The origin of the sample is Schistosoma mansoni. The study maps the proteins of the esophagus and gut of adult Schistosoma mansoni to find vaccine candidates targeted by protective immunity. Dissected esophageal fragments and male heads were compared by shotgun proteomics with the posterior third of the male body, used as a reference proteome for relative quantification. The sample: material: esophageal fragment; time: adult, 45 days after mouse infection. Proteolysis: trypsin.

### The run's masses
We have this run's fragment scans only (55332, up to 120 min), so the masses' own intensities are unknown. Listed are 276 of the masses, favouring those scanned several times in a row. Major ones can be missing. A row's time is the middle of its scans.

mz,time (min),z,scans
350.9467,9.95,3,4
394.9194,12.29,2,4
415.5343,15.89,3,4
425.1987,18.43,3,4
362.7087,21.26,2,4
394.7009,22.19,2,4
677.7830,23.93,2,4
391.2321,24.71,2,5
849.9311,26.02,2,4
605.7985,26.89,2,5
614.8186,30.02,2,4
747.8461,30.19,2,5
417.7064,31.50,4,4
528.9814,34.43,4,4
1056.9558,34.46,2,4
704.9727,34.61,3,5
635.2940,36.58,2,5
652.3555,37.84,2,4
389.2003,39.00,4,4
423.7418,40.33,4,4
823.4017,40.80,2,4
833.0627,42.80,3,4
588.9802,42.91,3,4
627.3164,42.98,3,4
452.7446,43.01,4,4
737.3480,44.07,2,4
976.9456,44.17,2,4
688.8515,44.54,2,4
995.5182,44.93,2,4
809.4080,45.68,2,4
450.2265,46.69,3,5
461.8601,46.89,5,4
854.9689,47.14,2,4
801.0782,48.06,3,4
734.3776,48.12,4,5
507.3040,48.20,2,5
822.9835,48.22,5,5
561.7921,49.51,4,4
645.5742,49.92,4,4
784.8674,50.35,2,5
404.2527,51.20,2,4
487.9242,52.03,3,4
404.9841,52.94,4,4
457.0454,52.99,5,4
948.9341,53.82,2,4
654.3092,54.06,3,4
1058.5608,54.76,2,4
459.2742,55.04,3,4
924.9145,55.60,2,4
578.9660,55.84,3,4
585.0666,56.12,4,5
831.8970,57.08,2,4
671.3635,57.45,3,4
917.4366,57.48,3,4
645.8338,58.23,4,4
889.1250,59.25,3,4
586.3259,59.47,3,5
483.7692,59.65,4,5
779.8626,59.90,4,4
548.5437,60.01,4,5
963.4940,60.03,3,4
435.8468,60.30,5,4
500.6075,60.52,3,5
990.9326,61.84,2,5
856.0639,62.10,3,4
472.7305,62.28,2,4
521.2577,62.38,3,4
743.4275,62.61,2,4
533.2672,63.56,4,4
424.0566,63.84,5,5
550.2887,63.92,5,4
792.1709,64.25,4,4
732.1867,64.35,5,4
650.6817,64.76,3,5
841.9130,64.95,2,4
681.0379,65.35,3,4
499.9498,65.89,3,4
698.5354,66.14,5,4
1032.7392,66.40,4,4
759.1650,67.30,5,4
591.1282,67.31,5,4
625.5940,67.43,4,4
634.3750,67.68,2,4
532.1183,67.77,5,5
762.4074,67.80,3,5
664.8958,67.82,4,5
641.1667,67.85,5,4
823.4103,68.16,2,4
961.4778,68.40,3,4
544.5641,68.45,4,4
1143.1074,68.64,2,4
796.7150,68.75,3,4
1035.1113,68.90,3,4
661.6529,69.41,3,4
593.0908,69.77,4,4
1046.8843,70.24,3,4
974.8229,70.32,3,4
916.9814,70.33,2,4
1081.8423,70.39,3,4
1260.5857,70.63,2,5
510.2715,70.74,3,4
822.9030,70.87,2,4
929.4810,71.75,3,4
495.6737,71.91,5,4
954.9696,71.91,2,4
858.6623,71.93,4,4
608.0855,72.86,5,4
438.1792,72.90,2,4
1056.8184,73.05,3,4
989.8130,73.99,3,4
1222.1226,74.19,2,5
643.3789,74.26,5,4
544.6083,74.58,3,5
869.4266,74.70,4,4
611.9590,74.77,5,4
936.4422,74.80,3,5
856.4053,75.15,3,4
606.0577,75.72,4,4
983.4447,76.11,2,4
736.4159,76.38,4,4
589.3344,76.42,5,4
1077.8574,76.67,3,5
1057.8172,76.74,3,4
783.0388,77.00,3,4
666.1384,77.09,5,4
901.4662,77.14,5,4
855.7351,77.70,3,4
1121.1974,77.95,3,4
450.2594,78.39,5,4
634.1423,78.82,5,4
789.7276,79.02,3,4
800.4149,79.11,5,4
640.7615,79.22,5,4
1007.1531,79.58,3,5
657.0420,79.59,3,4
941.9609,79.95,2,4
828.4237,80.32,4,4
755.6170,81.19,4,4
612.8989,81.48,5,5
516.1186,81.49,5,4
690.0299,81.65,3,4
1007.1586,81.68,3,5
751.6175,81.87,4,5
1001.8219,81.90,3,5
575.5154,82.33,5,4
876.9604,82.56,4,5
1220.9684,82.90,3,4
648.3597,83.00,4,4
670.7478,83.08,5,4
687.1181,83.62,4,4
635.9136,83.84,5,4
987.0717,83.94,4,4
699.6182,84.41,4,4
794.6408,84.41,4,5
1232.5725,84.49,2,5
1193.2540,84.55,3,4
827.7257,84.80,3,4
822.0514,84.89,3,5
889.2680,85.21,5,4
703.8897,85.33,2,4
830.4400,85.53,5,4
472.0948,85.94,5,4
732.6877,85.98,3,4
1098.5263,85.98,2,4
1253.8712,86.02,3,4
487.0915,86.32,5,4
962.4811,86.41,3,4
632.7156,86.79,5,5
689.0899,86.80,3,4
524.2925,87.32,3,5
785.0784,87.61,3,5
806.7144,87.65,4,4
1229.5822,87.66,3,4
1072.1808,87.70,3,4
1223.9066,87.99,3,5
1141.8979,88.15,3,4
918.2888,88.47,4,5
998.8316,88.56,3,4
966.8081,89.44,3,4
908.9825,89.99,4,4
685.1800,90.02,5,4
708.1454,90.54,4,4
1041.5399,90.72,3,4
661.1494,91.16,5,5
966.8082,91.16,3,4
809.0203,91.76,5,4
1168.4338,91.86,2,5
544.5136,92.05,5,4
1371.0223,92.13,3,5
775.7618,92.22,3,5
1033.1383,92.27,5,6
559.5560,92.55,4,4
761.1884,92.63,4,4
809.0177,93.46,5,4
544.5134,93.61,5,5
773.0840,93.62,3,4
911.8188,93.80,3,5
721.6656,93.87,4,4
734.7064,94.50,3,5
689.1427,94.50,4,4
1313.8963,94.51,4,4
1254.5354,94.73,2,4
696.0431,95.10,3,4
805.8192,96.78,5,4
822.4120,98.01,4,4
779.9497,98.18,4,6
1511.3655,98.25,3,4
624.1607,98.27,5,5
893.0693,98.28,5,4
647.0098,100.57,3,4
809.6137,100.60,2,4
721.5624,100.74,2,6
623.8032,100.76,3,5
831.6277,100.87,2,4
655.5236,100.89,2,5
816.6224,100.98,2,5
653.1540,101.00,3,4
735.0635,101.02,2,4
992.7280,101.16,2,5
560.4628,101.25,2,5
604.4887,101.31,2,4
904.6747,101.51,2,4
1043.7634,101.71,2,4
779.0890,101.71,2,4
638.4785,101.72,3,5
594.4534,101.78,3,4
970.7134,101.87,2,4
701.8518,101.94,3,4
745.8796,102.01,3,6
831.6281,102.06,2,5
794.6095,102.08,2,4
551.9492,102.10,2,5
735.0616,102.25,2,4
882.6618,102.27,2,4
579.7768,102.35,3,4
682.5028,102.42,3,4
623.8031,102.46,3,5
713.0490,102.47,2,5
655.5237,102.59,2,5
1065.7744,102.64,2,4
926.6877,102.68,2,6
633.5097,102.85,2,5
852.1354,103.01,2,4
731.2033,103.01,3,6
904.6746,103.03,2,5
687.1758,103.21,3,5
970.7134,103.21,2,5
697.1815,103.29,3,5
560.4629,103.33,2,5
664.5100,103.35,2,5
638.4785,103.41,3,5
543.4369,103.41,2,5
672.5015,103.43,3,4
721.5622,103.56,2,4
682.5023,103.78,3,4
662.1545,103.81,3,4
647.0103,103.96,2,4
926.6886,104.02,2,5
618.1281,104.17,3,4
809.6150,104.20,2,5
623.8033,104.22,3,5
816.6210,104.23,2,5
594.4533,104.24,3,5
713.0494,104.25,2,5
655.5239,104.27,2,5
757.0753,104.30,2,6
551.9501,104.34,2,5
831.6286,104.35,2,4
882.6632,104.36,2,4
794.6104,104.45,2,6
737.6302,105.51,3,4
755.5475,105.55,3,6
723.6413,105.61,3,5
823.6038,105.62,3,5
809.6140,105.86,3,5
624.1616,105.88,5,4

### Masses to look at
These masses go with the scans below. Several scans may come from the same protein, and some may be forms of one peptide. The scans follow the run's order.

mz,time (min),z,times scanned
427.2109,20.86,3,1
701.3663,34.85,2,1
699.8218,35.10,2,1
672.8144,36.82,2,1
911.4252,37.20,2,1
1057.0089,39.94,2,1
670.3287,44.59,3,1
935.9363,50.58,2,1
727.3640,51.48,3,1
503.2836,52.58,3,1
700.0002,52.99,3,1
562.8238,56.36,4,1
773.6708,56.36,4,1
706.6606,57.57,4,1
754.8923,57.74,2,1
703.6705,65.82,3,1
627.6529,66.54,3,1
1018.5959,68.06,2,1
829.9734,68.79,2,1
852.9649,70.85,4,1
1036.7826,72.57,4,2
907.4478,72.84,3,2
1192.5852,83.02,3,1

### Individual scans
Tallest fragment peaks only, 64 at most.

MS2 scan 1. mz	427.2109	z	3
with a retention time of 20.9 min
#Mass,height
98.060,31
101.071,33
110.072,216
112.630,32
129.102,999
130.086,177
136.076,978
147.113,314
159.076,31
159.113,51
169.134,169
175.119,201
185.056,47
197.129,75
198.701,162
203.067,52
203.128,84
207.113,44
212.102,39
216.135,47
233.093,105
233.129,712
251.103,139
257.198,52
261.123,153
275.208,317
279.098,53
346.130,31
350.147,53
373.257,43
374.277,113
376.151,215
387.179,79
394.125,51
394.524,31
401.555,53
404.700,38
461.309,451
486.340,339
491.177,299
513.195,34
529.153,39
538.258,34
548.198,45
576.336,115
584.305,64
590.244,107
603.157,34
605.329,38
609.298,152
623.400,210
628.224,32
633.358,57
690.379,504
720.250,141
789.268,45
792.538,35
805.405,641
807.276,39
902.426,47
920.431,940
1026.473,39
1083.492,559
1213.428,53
Peak labels: 129.102: y(1)-H2O; 136.076: imm. Y; 920.431: y(9); 233.129: int. PY-CO; 805.405: y(8); 1083.492: y(10); 690.379: y(7); 461.309: y(4); 275.208: y(2); 147.113: y(1); 491.177: int. PYDD; 376.151: int. PYD; 130.086: y(1)-NH3; 169.134: a(2); 261.123: int. PY; 251.103: int. YD-CO; 576.336: y(5); 374.277: y(3); 590.244: b(5); 197.129: b(2); 633.358: y(6); 279.098: int. YD; 257.198: y(2)-H2O; 203.067: int. DS; 394.125: int. YDD; 185.056: int. DS-H2O; 902.426: y(9)-H2O; 548.198: int. PYDDG
Best hit: VPYDDGGDSVKK
How sure: 99%

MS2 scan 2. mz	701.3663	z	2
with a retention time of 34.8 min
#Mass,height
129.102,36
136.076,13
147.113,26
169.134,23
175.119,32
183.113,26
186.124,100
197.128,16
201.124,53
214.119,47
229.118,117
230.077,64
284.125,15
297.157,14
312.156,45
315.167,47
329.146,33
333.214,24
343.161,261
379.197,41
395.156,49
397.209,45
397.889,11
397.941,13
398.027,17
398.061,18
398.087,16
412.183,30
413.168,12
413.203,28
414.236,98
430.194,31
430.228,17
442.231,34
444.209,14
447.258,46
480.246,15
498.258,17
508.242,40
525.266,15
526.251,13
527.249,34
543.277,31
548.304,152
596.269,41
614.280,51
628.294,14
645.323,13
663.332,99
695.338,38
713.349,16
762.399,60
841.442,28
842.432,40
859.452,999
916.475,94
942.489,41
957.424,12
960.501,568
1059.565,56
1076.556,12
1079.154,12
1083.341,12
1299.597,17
Peak labels: 859.452: y(8); 960.501: y(9); 343.161: b(3); 548.304: y(5); 229.118: b(2); 186.124: int. NV-CO; 663.332: y(6); 414.236: a(4); 230.077: int. DN; 762.399: y(7); 1059.565: y(10); 201.124: a(2); 614.280: int. PVN[Deamidated]TNS; 315.167: a(3); 214.119: int. NV; 447.258: y(4); 312.156: int. PVN[Deamidated]; 942.489: y(9)-H2O; 842.432: y(8)-NH3; 129.102: y(1)-H2O; 527.249: int. PVN[Deamidated]TN; 442.231: b(4); 329.146: int. DNV; 543.277: b(5); 430.194: int. DNVT; 841.442: y(8)-H2O; 413.203: int. TPVN[Deamidated]; 147.113: y(1); 333.214: y(3); 169.134: int. PV-CO; 430.228: y(8)^2+; 197.128: int. PV; 525.266: b(5)-H2O; 645.323: y(6)-H2O; 526.251: b(5)-NH3
Best hit: LDNVTPVN[Deamidated]TNSVK
How sure: 99%

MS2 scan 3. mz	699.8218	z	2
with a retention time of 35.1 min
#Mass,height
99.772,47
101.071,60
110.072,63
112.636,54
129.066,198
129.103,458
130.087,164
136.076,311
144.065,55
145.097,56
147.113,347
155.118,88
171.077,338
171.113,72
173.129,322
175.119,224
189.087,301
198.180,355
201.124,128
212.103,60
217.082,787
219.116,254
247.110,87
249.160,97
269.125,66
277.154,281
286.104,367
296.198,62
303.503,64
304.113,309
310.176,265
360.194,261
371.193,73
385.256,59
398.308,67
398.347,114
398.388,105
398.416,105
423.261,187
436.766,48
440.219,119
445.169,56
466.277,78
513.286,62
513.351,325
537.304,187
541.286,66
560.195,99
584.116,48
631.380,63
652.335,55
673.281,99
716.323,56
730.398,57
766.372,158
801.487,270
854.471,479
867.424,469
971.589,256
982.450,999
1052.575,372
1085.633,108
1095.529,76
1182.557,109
Peak labels: 982.450: y(8); 217.082: b(2); 867.424: y(7); 129.103: y(1)-H2O; 286.104: b(3)-H2O; 147.113: y(1); 173.129: int. SL-CO; 136.076: imm. Y; 304.113: b(3); 189.087: a(2); 277.154: int. IY; 310.176: y(2); 423.261: y(3); 537.304: y(4); 130.087: y(1)-NH3; 766.372: y(6); 201.124: int. SL; 1182.557: y(10); 249.160: int. IY-CO; 1095.529: y(9); 445.169: int. TNDN; 652.335: y(5)
Best hit: TDSLDTNDNIYK
How sure: 99%

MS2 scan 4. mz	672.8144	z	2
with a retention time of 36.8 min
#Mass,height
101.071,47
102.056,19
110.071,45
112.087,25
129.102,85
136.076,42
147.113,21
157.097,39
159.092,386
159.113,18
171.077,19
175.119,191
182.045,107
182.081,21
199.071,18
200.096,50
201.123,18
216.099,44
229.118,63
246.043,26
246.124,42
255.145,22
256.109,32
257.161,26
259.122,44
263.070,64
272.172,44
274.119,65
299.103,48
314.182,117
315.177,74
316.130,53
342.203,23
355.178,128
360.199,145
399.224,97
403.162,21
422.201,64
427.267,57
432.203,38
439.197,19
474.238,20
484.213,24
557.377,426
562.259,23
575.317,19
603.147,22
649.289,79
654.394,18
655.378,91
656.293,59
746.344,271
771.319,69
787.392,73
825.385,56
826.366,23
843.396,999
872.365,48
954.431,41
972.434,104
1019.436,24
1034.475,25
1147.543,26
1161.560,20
Peak labels: 843.396: y(9); 159.092: imm. W; 746.344: y(8); 175.119: y(1); 360.199: y(4); 355.178: b(3)-H2O; 972.434: y(10); 649.289: y(7); 274.119: int. SW; 422.201: y(9)^2+; 825.385: y(9)-H2O; 316.130: int. WE; 246.124: int. SW-CO; 954.431: y(10)-H2O; 256.109: int. SW-H2O; 112.087: imm. R-NH3; 562.259: y(6); 826.366: y(9)-NH3; 403.162: int. SWE; 102.056: imm. E; 159.113: a(2)
Best hit: VSWEPPSSDGGAR
How sure: 99%

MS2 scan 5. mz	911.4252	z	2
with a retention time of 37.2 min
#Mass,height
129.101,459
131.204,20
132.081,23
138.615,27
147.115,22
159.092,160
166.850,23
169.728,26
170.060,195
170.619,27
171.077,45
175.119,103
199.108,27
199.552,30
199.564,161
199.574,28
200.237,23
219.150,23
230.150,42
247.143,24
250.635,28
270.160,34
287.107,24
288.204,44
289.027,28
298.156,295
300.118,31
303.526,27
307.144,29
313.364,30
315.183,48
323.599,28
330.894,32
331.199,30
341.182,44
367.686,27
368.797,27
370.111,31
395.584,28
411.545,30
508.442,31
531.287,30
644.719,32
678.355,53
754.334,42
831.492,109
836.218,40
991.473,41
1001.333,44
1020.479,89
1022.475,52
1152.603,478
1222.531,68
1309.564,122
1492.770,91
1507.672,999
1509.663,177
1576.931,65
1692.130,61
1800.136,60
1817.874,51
Peak labels: 1507.672: y(13); 298.156: b(2)-NH3; 159.092: imm. W; 1309.564: y(11); 175.119: y(1); 1020.479: y(8); 1222.531: y(10); 315.183: b(2); 288.204: y(2); 754.334: y(13)^2+; 531.287: y(4)
Best hit: WKPTSSDLC[Carbamidomethyl]SENEIR
How sure: 99%

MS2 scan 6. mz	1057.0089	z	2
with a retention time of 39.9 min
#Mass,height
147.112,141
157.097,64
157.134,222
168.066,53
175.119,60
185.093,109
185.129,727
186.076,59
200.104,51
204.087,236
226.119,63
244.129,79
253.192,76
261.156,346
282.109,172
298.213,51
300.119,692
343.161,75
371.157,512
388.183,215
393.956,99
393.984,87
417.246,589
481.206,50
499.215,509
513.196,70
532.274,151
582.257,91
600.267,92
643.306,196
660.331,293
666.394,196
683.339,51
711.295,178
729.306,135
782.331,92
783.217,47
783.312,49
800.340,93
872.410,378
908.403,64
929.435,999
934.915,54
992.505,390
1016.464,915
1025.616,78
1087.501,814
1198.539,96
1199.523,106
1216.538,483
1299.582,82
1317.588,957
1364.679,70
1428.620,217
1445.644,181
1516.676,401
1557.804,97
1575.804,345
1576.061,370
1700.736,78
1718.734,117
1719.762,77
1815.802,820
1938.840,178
Peak labels: 929.435: y(9); 1317.588: y(13); 1016.464: y(10); 1815.802: y(18); 1087.501: y(11); 185.129: b(2); 300.119: int. PSD; 417.246: y(4); 371.157: int. PSDA; 499.215: int. PSDAQ; 1216.538: y(12); 1516.676: y(15); 872.410: y(8); 261.156: y(2); 660.331: y(6); 157.134: a(2); 1428.620: y(14)-NH3; 643.306: y(6)-NH3; 1445.644: y(14); 282.109: int. PSD-H2O; 532.274: y(5); 147.112: y(1); 1718.734: y(17); 185.093: int. PS; 1199.523: y(12)-NH3; 1198.539: y(12)-H2O; 600.267: y(12)-NH3^2+; 1299.582: y(13)-H2O; 244.129: y(2)-NH3; 1700.736: y(17)-H2O; 513.196: int. PDQDG; 908.403: y(18)^2+; 157.097: int. GV; 200.104: int. AQ; 298.213: b(3)
Best hit: IAIPSDAQTEASGPDQDGVNK
How sure: 99%

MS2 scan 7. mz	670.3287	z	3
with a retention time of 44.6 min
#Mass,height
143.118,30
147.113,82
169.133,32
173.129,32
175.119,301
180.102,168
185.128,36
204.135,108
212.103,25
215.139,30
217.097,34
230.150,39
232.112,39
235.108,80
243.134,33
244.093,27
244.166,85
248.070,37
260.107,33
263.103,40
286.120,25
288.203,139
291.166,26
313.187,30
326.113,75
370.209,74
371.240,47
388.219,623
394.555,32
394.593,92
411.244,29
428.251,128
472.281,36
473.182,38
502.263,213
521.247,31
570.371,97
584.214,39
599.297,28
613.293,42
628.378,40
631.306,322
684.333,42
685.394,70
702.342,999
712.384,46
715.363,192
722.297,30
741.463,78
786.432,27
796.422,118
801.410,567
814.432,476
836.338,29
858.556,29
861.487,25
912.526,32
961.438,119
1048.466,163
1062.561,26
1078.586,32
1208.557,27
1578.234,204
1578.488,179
Peak labels: 702.342: y(7); 388.219: y(4); 801.410: y(8); 814.432: b(8); 631.306: y(6); 502.263: y(5); 715.363: b(7); 1048.466: y(10); 961.438: y(9); 796.422: b(8)-H2O; 204.135: y(2); 147.113: y(1); 235.108: int. FS; 370.209: y(4)-H2O; 613.293: y(6)-H2O; 684.333: y(7)-H2O; 230.150: b(2); 232.112: int. C[Carbamidomethyl]V-CO; 248.070: int. SC[Carbamidomethyl]; 472.281: b(4); 217.097: int. FS-H2O; 243.134: int. LE; 260.107: int. C[Carbamidomethyl]V; 215.139: int. LE-CO; 244.093: int. EN; 786.432: a(8); 1208.557: b(11); 291.166: y(3); 212.103: int. NP
Best hit: TKLEDAGVFSC[Carbamidomethyl]VAENPSGK
How sure: 99%

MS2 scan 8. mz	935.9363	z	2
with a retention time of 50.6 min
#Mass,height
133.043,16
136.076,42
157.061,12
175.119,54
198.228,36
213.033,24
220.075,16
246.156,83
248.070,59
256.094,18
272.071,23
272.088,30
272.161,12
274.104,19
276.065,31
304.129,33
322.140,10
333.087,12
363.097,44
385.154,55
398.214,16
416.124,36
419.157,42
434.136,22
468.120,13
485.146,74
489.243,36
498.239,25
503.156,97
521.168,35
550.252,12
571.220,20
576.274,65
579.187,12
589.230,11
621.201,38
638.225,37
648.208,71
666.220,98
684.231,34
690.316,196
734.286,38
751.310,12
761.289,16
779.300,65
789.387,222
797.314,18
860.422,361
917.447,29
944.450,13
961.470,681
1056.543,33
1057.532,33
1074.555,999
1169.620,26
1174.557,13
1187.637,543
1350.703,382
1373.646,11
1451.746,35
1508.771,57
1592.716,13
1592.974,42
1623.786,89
Peak labels: 1074.555: y(11); 961.470: y(10); 1187.637: y(12); 1350.703: y(13); 860.422: y(9); 789.387: y(8); 690.316: y(7); 666.220: b(6)-H2O; 503.156: b(5)-H2O; 1623.786: y(16); 246.156: y(2); 576.274: y(6); 779.300: b(7)-H2O; 248.070: b(2); 1508.771: y(15); 175.119: y(1); 363.097: b(3); 136.076: imm. Y; 489.243: y(5); 521.168: b(5); 1451.746: y(14); 684.231: b(6); 1056.543: y(11)-H2O; 1057.532: y(11)-NH3; 304.129: int. GTY-H2O; 276.065: int. C[Carbamidomethyl]D; 1169.620: y(12)-H2O; 434.136: int. C[Carbamidomethyl]DGT; 274.104: int. DGT; 797.314: b(7); 256.094: int. DGT-H2O; 133.043: imm. C(cam); 220.075: a(2); 944.450: y(10)-NH3; 333.087: int. C[Carbamidomethyl]DG; 272.161: int. TAV; 322.140: int. GTY
Best hit: SC[Carbamidomethyl]DGTYILTAVNSGGEAR
How sure: 99%

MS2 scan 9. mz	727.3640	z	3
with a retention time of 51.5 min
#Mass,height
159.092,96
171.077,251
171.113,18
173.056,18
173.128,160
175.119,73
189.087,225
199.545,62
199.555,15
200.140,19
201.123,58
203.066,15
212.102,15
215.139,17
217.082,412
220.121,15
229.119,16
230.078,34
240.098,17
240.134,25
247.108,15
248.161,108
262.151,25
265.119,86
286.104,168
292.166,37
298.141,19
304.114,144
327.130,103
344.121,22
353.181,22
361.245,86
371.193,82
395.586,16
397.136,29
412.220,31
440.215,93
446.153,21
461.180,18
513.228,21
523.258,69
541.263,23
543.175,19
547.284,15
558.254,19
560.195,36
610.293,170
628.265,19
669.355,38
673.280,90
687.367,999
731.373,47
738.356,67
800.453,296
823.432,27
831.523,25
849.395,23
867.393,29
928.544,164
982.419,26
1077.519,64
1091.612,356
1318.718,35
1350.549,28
Against scan 3, the neutral mass is about 781.44 Da heavier. Recurring here: scan 3's b(2) and b(3). Shifted by that mass: that scan's y(1) to 928.544 (y(8) here), y(2) to 1091.612 (y(9) here).
Peak labels: 687.367: y(6); 217.082: b(2); 1091.612: y(9); 800.453: y(7); 189.087: a(2); 286.104: b(3)-H2O; 928.544: y(8); 173.128: int. SL-CO; 304.114: b(3); 248.161: y(2); 327.130: int. PND; 440.215: int. IPND; 361.245: y(3); 738.356: b(13)-H2O^2+; 201.123: int. SL; 669.355: y(6)-H2O; 292.166: int. YK; 230.078: int. ND; 541.263: int. PNDLT; 344.121: int. NDN; 446.153: int. DTND; 215.139: int. LT; 229.119: int. LD; 212.102: int. PN; 203.066: int. DS
Best hit: TDSLDTNDNIYKIPNDLTK
How sure: 99%

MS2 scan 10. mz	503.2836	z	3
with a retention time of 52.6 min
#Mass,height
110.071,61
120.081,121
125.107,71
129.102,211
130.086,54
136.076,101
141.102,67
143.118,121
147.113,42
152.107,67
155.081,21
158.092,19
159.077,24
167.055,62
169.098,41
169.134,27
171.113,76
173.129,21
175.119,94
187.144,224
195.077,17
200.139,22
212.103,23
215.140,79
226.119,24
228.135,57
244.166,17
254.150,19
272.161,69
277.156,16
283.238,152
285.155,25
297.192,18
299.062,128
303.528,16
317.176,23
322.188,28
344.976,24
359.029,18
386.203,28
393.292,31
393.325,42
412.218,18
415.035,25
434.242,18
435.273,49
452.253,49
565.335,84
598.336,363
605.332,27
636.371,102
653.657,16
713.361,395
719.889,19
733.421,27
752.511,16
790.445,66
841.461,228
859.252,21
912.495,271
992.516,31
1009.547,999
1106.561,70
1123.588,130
Peak labels: 1009.547: y(8); 713.361: y(5); 598.336: y(4); 912.495: y(7); 841.461: y(6); 187.144: a(2); 1123.588: y(9); 143.118: int. GL-CO; 120.081: imm. F; 136.076: imm. Y; 175.119: y(1); 215.140: b(2); 171.113: int. GL; 1106.561: y(9)-NH3; 272.161: b(3); 141.102: int. PA-CO; 228.135: int. LN; 435.273: y(3); 169.098: int. PA; 992.516: y(8)-NH3; 386.203: int. TGLN; 322.188: y(2); 285.155: int. GLN; 159.077: int. TG; 212.103: int. NP; 200.139: int. AK; 254.150: b(3)-H2O; 158.092: y(1)-NH3; 297.192: int. PAK; 412.218: int. PAKD; 244.166: a(3); 277.156: int. YL
Best hit: LTGLNPAKDYLFR
How sure: 90%
Another precursor seems to contribute: YKEALLGPALGTFK, 3+, precursor 503.29. Ions: 147.113: y(1); 452.253: y(4); 565.335: y(5); 605.332: b(5); 636.371: y(6); 733.421: y(7); 790.445: y(8)

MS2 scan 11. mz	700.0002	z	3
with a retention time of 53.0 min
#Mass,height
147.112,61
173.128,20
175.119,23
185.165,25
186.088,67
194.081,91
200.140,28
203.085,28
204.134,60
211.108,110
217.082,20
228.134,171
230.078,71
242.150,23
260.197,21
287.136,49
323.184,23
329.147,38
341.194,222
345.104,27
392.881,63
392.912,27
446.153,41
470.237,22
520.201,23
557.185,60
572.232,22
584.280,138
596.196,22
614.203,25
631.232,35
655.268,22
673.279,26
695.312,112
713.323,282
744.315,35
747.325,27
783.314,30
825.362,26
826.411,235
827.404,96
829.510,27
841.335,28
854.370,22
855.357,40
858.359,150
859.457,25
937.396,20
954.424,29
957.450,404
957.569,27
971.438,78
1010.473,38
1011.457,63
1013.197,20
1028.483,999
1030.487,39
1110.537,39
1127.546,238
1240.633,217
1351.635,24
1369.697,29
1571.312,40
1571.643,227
Peak labels: 1028.483: y(9); 957.450: y(8); 713.323: y(6); 1127.546: y(10); 826.411: y(7); 341.194: y(3); 1240.633: y(11); 228.134: b(2); 858.359: b(8); 584.280: y(5); 695.312: y(6)-H2O; 211.108: b(2)-NH3; 971.438: b(9); 230.078: int. ND; 186.088: int. GQ; 1011.457: y(9)-NH3; 147.112: y(1); 204.134: y(2); 287.136: int. TGQ; 446.153: int. NDDT; 1010.473: y(9)-H2O; 954.424: b(9)-NH3; 841.335: b(8)-NH3; 200.140: a(2); 203.085: int. AM; 345.104: int. NDD; 673.279: b(6); 242.150: int. QL; 323.184: y(3)-H2O; 572.232: b(5); 655.268: b(6)-H2O; 470.237: y(4); 217.082: int. DT
Best hit: VQNDDTGQLVAMIENEHGK
How sure: 99%

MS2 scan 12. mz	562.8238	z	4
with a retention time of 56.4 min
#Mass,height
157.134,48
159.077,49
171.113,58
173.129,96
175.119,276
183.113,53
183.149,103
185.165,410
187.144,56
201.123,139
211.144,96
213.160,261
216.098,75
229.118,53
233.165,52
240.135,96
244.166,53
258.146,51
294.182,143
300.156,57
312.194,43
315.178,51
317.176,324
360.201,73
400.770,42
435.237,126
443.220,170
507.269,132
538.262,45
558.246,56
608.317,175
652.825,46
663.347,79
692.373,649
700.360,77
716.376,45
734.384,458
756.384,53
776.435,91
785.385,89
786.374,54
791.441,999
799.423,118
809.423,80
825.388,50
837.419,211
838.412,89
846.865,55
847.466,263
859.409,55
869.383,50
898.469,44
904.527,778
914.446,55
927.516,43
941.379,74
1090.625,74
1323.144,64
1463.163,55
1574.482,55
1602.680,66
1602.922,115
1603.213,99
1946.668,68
Peak labels: 791.441: y(6); 904.527: y(7); 692.373: y(5); 847.466: b(8); 294.182: int. PLT-H2O; 435.237: int. PVTH; 183.149: a(2); 211.144: b(2); 776.435: b(7); 663.347: int. PVTHVE; 1090.625: y(9); 300.156: int. VEA; 244.166: y(2); 312.194: int. PLT
Best hit: LPVTHVEAPLTSVIVEYRPK
How sure: 90%

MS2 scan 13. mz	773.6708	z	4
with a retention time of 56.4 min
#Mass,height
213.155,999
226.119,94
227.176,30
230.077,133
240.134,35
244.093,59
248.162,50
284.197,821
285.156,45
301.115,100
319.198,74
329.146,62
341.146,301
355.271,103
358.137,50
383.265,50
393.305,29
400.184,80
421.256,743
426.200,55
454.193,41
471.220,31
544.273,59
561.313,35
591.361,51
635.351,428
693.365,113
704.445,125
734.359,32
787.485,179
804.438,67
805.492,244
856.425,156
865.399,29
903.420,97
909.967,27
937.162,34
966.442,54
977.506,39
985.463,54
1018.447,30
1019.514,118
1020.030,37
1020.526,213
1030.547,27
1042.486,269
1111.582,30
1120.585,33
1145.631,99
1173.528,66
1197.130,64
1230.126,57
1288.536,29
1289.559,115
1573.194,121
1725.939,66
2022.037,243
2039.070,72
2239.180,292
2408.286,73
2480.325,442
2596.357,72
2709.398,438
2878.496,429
Peak labels: 284.197: b(3); 421.256: y(3); 2480.325: y(23); 2709.398: y(25); 635.351: y(5); 2239.180: y(20); 2022.037: y(18)-NH3; 230.077: int. ND; 1019.514: y(9); 355.271: a(4); 301.115: int. NDA; 400.184: int. AVND; 2039.070: y(18); 1725.939: y(15); 329.146: int. VND; 244.093: int. DAG; 383.265: b(4); 358.137: int. NDAG; 285.156: int. AVN; 1020.030: y(18)^2+; 1111.582: y(20)-NH3^2+
Best hit: VIAVNDAGLSLPSEPSRPIRPATDVDFVR
How sure: 90%

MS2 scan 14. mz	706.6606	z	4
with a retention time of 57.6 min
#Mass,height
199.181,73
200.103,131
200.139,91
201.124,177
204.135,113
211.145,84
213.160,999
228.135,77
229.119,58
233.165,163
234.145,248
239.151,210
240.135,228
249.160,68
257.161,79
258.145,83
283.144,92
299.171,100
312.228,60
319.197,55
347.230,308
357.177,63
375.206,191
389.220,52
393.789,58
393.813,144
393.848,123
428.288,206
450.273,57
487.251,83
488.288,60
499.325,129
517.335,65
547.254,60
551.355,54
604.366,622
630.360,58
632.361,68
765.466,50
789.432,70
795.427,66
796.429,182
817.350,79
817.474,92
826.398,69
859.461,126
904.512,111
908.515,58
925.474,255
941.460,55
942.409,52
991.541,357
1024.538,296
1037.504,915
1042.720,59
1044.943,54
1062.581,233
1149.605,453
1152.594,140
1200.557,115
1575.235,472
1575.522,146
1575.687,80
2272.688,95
Peak labels: 213.160: b(2); 604.366: y(6); 1149.605: y(12); 991.541: y(10); 347.230: y(3); 234.145: y(2); 1062.581: y(11); 240.135: int. SGI-H2O; 499.325: y(5)-H2O; 904.512: y(9); 299.171: int. VAQ; 817.474: y(8); 258.145: int. SGI; 517.335: y(5); 357.177: int. NLE; 312.228: b(3); 551.355: int. PILNL
Best hit: VIVAQKPILNLELDKSASSNVSGILSK
How sure: 90%
Another precursor seems to contribute: LFQVEYAIEATK, 2+, precursor 706.38. Ions: 319.197: y(3); 389.220: b(3); 488.288: b(4); 632.361: y(6); 795.427: y(7)

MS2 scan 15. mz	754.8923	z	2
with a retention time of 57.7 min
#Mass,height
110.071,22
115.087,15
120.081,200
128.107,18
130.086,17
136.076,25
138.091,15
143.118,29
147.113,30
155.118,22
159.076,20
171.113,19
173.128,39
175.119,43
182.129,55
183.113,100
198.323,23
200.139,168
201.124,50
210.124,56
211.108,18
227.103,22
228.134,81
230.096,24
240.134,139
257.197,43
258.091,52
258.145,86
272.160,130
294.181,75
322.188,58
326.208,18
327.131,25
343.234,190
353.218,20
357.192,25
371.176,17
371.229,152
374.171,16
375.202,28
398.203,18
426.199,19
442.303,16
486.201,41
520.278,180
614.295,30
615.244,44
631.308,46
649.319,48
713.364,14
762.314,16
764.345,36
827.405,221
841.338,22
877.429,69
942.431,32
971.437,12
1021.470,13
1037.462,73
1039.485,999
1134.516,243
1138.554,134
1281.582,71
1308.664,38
Peak labels: 1039.485: y(8); 827.405: y(6); 120.081: imm. F; 343.234: a(4); 371.229: b(4); 240.134: b(3)-H2O; 1138.554: y(9); 272.160: int. TGL; 183.113: b(2)-H2O; 258.145: b(3); 322.188: y(2); 201.124: b(2); 175.119: y(1); 173.128: a(2); 1308.664: y(11); 942.431: y(7); 614.295: y(4); 143.118: int. GL-CO; 327.131: int. PDN; 136.076: imm. Y; 353.218: b(4)-H2O; 159.076: int. TG; 171.113: int. GL; 426.199: int. VPDN; 713.364: y(5); 1021.470: y(8)-H2O
Best hit: VTGLVPDNVYEFR
How sure: 99%
Another precursor seems to contribute: QVFPC[Carbamidomethyl]LDEPEFK, 2+, precursor 754.86. Ions: 147.113: y(1); 228.134: b(2); 294.181: y(2); 375.202: b(3); 520.278: y(4); 649.319: y(5); 764.345: y(6); 877.429: y(7); 1037.462: y(8); 1134.516: y(9); 1281.582: y(10)

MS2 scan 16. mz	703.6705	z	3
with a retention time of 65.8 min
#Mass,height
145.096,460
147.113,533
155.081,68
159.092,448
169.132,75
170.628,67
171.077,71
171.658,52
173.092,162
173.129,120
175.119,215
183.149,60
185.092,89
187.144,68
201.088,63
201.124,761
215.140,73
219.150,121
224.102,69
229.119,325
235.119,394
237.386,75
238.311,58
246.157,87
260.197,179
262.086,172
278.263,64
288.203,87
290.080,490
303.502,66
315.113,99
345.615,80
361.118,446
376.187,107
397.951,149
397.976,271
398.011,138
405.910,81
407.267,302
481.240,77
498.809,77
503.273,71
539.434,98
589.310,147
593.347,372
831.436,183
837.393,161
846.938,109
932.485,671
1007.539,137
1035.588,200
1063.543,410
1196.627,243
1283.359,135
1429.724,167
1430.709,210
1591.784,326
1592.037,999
Peak labels: 147.113: y(1); 145.096: a(2); 159.092: imm. W; 361.118: int. C[Carbamidomethyl]EA; 593.347: y(4); 407.267: y(3); 1035.588: y(8); 260.197: y(2); 1429.724: y(11); 173.092: b(2); 589.310: y(9)-H2O^2+; 315.113: b(3)-H2O; 155.081: b(2)-H2O
Best hit: ATC[Carbamidomethyl]EAFPHC[Carbamidomethyl]ESIIWFIK
How sure: 90%

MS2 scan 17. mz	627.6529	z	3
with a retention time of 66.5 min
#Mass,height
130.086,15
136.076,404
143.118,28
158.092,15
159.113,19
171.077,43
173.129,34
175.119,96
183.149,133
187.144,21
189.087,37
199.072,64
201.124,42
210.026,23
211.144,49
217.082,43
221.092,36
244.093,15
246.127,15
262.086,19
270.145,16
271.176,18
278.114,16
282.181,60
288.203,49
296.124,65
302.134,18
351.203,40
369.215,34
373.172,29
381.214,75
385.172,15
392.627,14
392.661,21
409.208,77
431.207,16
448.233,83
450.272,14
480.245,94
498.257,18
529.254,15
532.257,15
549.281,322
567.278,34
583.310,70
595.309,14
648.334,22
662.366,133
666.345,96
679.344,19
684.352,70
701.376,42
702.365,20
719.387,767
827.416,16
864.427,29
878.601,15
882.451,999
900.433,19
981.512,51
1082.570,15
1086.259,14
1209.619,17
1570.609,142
Peak labels: 882.451: y(7); 719.387: y(6); 136.076: imm. Y; 549.281: y(4); 183.149: int. PI-CO; 662.366: y(5); 175.119: y(1); 666.345: b(7)-H2O; 480.245: b(5)-H2O; 448.233: y(3); 409.208: b(4)-H2O; 684.352: b(7); 583.310: int. PIASVD; 296.124: b(3)-H2O; 199.072: b(2)-H2O; 282.181: int. PIA; 981.512: y(8); 211.144: int. PI; 288.203: y(2); 217.082: b(2); 201.124: int. TV; 701.376: y(6)-H2O; 189.087: a(2); 221.092: int. YG; 173.129: int. TV-CO; 369.215: int. SPIA; 567.278: b(6)-H2O; 373.172: int. ASVD; 702.365: y(6)-NH3; 262.086: int. TC[Carbamidomethyl]; 900.433: b(9); 498.257: b(5); 302.134: int. SVD; 271.176: y(2)-NH3; 431.207: y(3)-NH3; 1082.570: y(9); 532.257: y(4)-NH3; 158.092: y(1)-NH3
Best hit: ESPIASVDTVYGLTC[Carbamidomethyl]LR
How sure: 99%

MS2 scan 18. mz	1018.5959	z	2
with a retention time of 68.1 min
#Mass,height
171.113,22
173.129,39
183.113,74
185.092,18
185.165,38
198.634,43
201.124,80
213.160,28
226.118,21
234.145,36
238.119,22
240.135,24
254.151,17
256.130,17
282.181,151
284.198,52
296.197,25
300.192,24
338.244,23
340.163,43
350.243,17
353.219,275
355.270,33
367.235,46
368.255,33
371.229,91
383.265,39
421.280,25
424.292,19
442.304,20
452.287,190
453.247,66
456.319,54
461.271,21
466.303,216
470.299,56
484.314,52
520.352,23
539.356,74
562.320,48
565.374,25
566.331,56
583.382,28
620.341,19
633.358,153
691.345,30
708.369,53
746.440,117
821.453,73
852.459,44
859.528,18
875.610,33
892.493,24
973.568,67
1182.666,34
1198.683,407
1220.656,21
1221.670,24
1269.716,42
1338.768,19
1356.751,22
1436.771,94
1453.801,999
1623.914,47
Peak labels: 1453.801: y(14); 1198.683: y(11); 452.287: b(5)-H2O; 633.358: y(6); 282.181: b(3)-H2O; 746.440: y(7); 1436.771: y(14)-NH3; 371.229: int. TVLG; 201.124: b(2); 183.113: b(2)-H2O; 973.568: y(9); 453.247: int. PQNL; 470.299: b(5); 566.331: int. PQNLI; 284.198: int. LGL; 562.320: y(5); 1623.914: y(16); 340.163: int. PQN; 1269.716: y(12); 383.265: int. VLGL; 173.129: a(2); 185.165: int. VL-CO; 234.145: y(2); 583.382: b(6); 213.160: int. VL; 565.374: b(6)-H2O; 300.192: b(3); 1356.751: y(13); 171.113: int. LG; 238.119: int. PSA-H2O; 226.118: int. PQ; 461.271: y(4); 442.304: a(5); 859.528: y(8); 185.092: int. PS; 256.130: int. PSA
Best hit: VTVLGLPSAPQNLIATNLSK
How sure: 99%

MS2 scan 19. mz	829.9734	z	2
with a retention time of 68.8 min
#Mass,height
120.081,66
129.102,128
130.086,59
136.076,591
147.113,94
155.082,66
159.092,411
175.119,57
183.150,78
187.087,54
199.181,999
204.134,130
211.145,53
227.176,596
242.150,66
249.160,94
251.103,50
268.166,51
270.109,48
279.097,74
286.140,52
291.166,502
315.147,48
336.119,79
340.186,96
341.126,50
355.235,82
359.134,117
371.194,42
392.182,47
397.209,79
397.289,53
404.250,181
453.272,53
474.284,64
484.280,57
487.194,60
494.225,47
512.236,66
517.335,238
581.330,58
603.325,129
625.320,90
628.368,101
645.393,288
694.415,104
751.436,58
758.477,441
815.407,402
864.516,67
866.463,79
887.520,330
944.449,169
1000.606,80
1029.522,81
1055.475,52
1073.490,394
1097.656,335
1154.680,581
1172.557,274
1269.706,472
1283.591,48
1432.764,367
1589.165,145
Peak labels: 199.181: a(2); 227.176: b(2); 136.076: imm. Y; 1154.680: y(11); 291.166: y(3); 1269.706: y(12); 758.477: y(7); 1432.764: y(13); 1097.656: y(10); 887.520: y(8); 645.393: y(6); 517.335: y(5); 404.250: y(4); 204.134: y(2); 129.102: y(1)-H2O; 694.415: int. PLEIQL; 628.368: y(6)-NH3; 340.186: int. PLE; 147.113: y(1); 355.235: int. IQL; 1000.606: y(9); 336.119: int. YDG; 397.209: int. GPLE; 183.150: int. PL-CO; 279.097: int. YD; 155.082: int. GP; 242.150: int. IQ; 130.086: y(1)-NH3; 581.330: int. PLEIQ; 484.280: int. LEIQ; 211.145: int. PL; 453.272: int. PLEI; 268.166: int. GPL; 251.103: int. YD-CO; 270.109: int. DGP; 392.182: int. LYD; 371.194: int. EIQ
Best hit: ILYDGPLEIQLISGK
How sure: 99%
Another precursor seems to contribute: DGWQVEEPDEWLR, 2+, precursor 829.88. Ions: 175.119: y(1); 359.134: b(3); 474.284: y(3); 487.194: b(4); 603.325: y(4); 815.407: y(6); 944.449: y(7); 1073.490: y(8); 1172.557: y(9)

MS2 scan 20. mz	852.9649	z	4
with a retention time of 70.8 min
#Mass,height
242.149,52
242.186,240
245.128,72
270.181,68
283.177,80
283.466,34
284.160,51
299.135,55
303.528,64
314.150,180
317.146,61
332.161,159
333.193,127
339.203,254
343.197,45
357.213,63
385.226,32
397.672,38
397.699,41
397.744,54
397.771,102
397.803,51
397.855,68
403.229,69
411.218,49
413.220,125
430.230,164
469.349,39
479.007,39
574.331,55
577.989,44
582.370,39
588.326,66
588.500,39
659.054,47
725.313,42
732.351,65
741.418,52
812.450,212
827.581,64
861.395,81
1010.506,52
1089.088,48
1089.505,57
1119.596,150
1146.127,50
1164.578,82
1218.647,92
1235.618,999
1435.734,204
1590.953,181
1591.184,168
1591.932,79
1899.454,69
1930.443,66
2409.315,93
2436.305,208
Peak labels: 2436.305: y(22); 430.230: b(4); 1119.596: y(10); 333.193: y(2); 1218.647: y(22)^2+; 574.331: y(5); 284.160: b(3)-H2O; 1089.088: b(20)^2+
Best hit: ISTQLPFSVPGKPSRPEIQNITETTIGLAWK
How sure: 60%

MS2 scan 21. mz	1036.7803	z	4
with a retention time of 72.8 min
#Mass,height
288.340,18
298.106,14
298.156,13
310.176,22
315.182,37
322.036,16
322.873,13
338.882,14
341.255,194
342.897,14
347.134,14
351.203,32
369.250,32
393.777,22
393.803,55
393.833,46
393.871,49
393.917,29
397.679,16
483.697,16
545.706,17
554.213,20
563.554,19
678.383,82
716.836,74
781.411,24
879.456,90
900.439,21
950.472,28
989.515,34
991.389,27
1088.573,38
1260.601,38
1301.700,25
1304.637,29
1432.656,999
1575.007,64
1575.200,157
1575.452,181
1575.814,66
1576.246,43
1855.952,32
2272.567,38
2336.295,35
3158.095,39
Peak labels: 1432.656: y(14); 341.255: a(4); 879.456: y(9); 678.383: y(6); 716.836: y(14)^2+; 1575.814: b(30)^2+; 315.182: int. WK; 351.203: int. VPGP; 369.250: b(4); 310.176: y(2); 554.213: int. PPEDD
Best hit: VLGVPGPVTSLEAHVESPTEVSVLWKPPEDDGGSPLTGYK
How sure: 60%

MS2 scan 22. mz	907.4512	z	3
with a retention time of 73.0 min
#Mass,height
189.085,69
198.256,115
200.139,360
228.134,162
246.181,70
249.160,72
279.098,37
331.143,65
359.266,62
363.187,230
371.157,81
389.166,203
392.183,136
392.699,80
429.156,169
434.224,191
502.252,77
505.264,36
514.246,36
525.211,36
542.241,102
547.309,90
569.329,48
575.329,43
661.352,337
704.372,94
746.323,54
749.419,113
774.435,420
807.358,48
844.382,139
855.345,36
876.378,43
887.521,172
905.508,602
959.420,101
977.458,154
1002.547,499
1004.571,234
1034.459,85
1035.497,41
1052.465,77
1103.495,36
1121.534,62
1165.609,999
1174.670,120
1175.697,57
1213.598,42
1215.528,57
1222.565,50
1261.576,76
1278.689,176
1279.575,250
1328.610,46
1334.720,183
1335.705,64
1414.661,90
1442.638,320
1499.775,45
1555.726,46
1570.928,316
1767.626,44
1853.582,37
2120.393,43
Peak labels: 1165.609: y(10); 1002.547: y(9); 774.435: y(7); 200.139: a(2); 661.352: y(6); 1442.638: b(14); 1279.575: b(13); 363.187: y(3); 434.224: y(4); 1278.689: y(11); 887.521: y(8); 228.134: b(2); 977.458: b(9); 392.183: int. IYD; 704.372: b(6); 547.309: y(5); 1414.661: a(14); 1261.576: b(13)-H2O; 1121.534: b(11); 1222.565: b(12); 1555.726: b(15); 575.329: b(5); 279.098: int. YD; 505.264: int. IYDI
Best hit: NLPIHEASDGSTGYIYDIINLASEK
How sure: 99%
Another precursor seems to contribute: STEAIEDVPC[Carbamidomethyl]GNIC[Carbamidomethyl]GLVGVDQFIVK, 3+, precursor 907.44. Ions: 189.085: b(2); 246.181: y(2); 359.266: y(3); 389.166: b(4); 502.252: b(5); 746.323: b(7); 749.419: y(6); 905.508: y(8); 1004.571: y(9); 1334.720: y(12)

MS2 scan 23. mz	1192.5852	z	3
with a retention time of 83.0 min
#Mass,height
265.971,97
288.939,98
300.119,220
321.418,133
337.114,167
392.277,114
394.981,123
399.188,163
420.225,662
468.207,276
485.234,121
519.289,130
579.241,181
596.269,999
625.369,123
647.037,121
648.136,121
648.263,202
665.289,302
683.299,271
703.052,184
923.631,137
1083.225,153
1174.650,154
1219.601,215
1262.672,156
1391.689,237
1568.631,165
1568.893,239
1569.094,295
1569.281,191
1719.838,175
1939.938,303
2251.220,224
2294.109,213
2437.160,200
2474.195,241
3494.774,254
Peak labels: 596.269: b(5); 420.225: y(3); 1939.938: y(16); 665.289: b(6)-H2O; 468.207: b(4); 683.299: b(6); 300.119: int. PSD; 1219.601: b(11)-NH3; 2437.160: y(21); 579.241: b(5)-NH3; 399.188: int. PSDV; 1174.650: y(10); 519.289: y(4); 485.234: int. LENQ
Best hit: [Gln->pyro-Glu]-QLENQSITELPSDVVFEC[Carbamidomethyl]ELSRPGMTLVWSK
How sure: 90%

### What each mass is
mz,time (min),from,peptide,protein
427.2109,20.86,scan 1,VPYDDGGDSVKK,Titin (A0A5K4F423)
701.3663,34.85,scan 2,LDNVTPVN[Deamidated]TNSVK,Titin (A0A5K4F423)
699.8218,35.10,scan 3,TDSLDTNDNIYK,Titin (A0A5K4F423)
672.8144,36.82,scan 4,VSWEPPSSDGGAR,Titin (A0A5K4F423)
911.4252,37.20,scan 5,WKPTSSDLC[Carbamidomethyl]SENEIR,Titin (A0A5K4F423)
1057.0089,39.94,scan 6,IAIPSDAQTEASGPDQDGVNK,Titin (A0A5K4F423)
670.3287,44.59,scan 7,TKLEDAGVFSC[Carbamidomethyl]VAENPSGK,Titin (A0A5K4F423)
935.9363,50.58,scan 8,SC[Carbamidomethyl]DGTYILTAVNSGGEAR,Titin (A0A5K4F423)
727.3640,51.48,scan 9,TDSLDTNDNIYKIPNDLTK,Titin (A0A5K4F423)
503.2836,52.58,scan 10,LTGLNPAKDYLFR,Titin (A0A5K4F423)
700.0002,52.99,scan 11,VQNDDTGQLVAMIENEHGK,Titin (A0A5K4F423)
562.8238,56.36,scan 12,LPVTHVEAPLTSVIVEYRPK,Titin (A0A5K4F423)
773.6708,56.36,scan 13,VIAVNDAGLSLPSEPSRPIRPATDVDFVR,Titin (A0A5K4F423)
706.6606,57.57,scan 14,VIVAQKPILNLELDKSASSNVSGILSK,Titin (A0A5K4F423)
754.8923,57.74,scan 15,VTGLVPDNVYEFR,Titin (A0A5K4F423)
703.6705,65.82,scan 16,ATC[Carbamidomethyl]EAFPHC[Carbamidomethyl]ESIIWFIK,Titin (A0A5K4F423)
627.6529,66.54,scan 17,ESPIASVDTVYGLTC[Carbamidomethyl]LR,Titin (A0A5K4F423)
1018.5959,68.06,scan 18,VTVLGLPSAPQNLIATNLSK,Titin (A0A5K4F423)
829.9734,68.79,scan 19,ILYDGPLEIQLISGK,Titin (A0A5K4F423)
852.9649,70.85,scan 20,ISTQLPFSVPGKPSRPEIQNITETTIGLAWK (uncertain),"Titin (A0A5K4F423), if the peptide is right"
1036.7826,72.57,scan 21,VLGVPGPVTSLEAHVESPTEVSVLWKPPEDDGGSPLTGYK (uncertain),"Titin (A0A5K4F423), if the peptide is right"
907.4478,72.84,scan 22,NLPIHEASDGSTGYIYDIINLASEK,Titin (A0A5K4F423)
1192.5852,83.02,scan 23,[Gln->pyro-Glu]-QLENQSITELPSDVVFEC[Carbamidomethyl]ELSRPGMTLVWSK,Titin (A0A5K4F423)

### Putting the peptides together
- Scans 1, 2, 3, 4, 5, 6, 7, 8, 9, 10, 11, 12, 13, 14, 15, 16, 17, 18, 19, 22 and 23: 21 peptides of Titin (A0A5K4F423). These scans cover residues 1647-1666, 1728-1740, 1994-2012, 2077-2095, 2194-2214, 2225-2242, 2247-2266, 2313-2337, 2517-2604, 2667-2681, 2713-2729, 2884-2896, 2935-2947, 2998-3009, 3142-3160, 3167-3193 and 3209-3225 of its 8564 residues. Scans 20 and 21 may belong here too.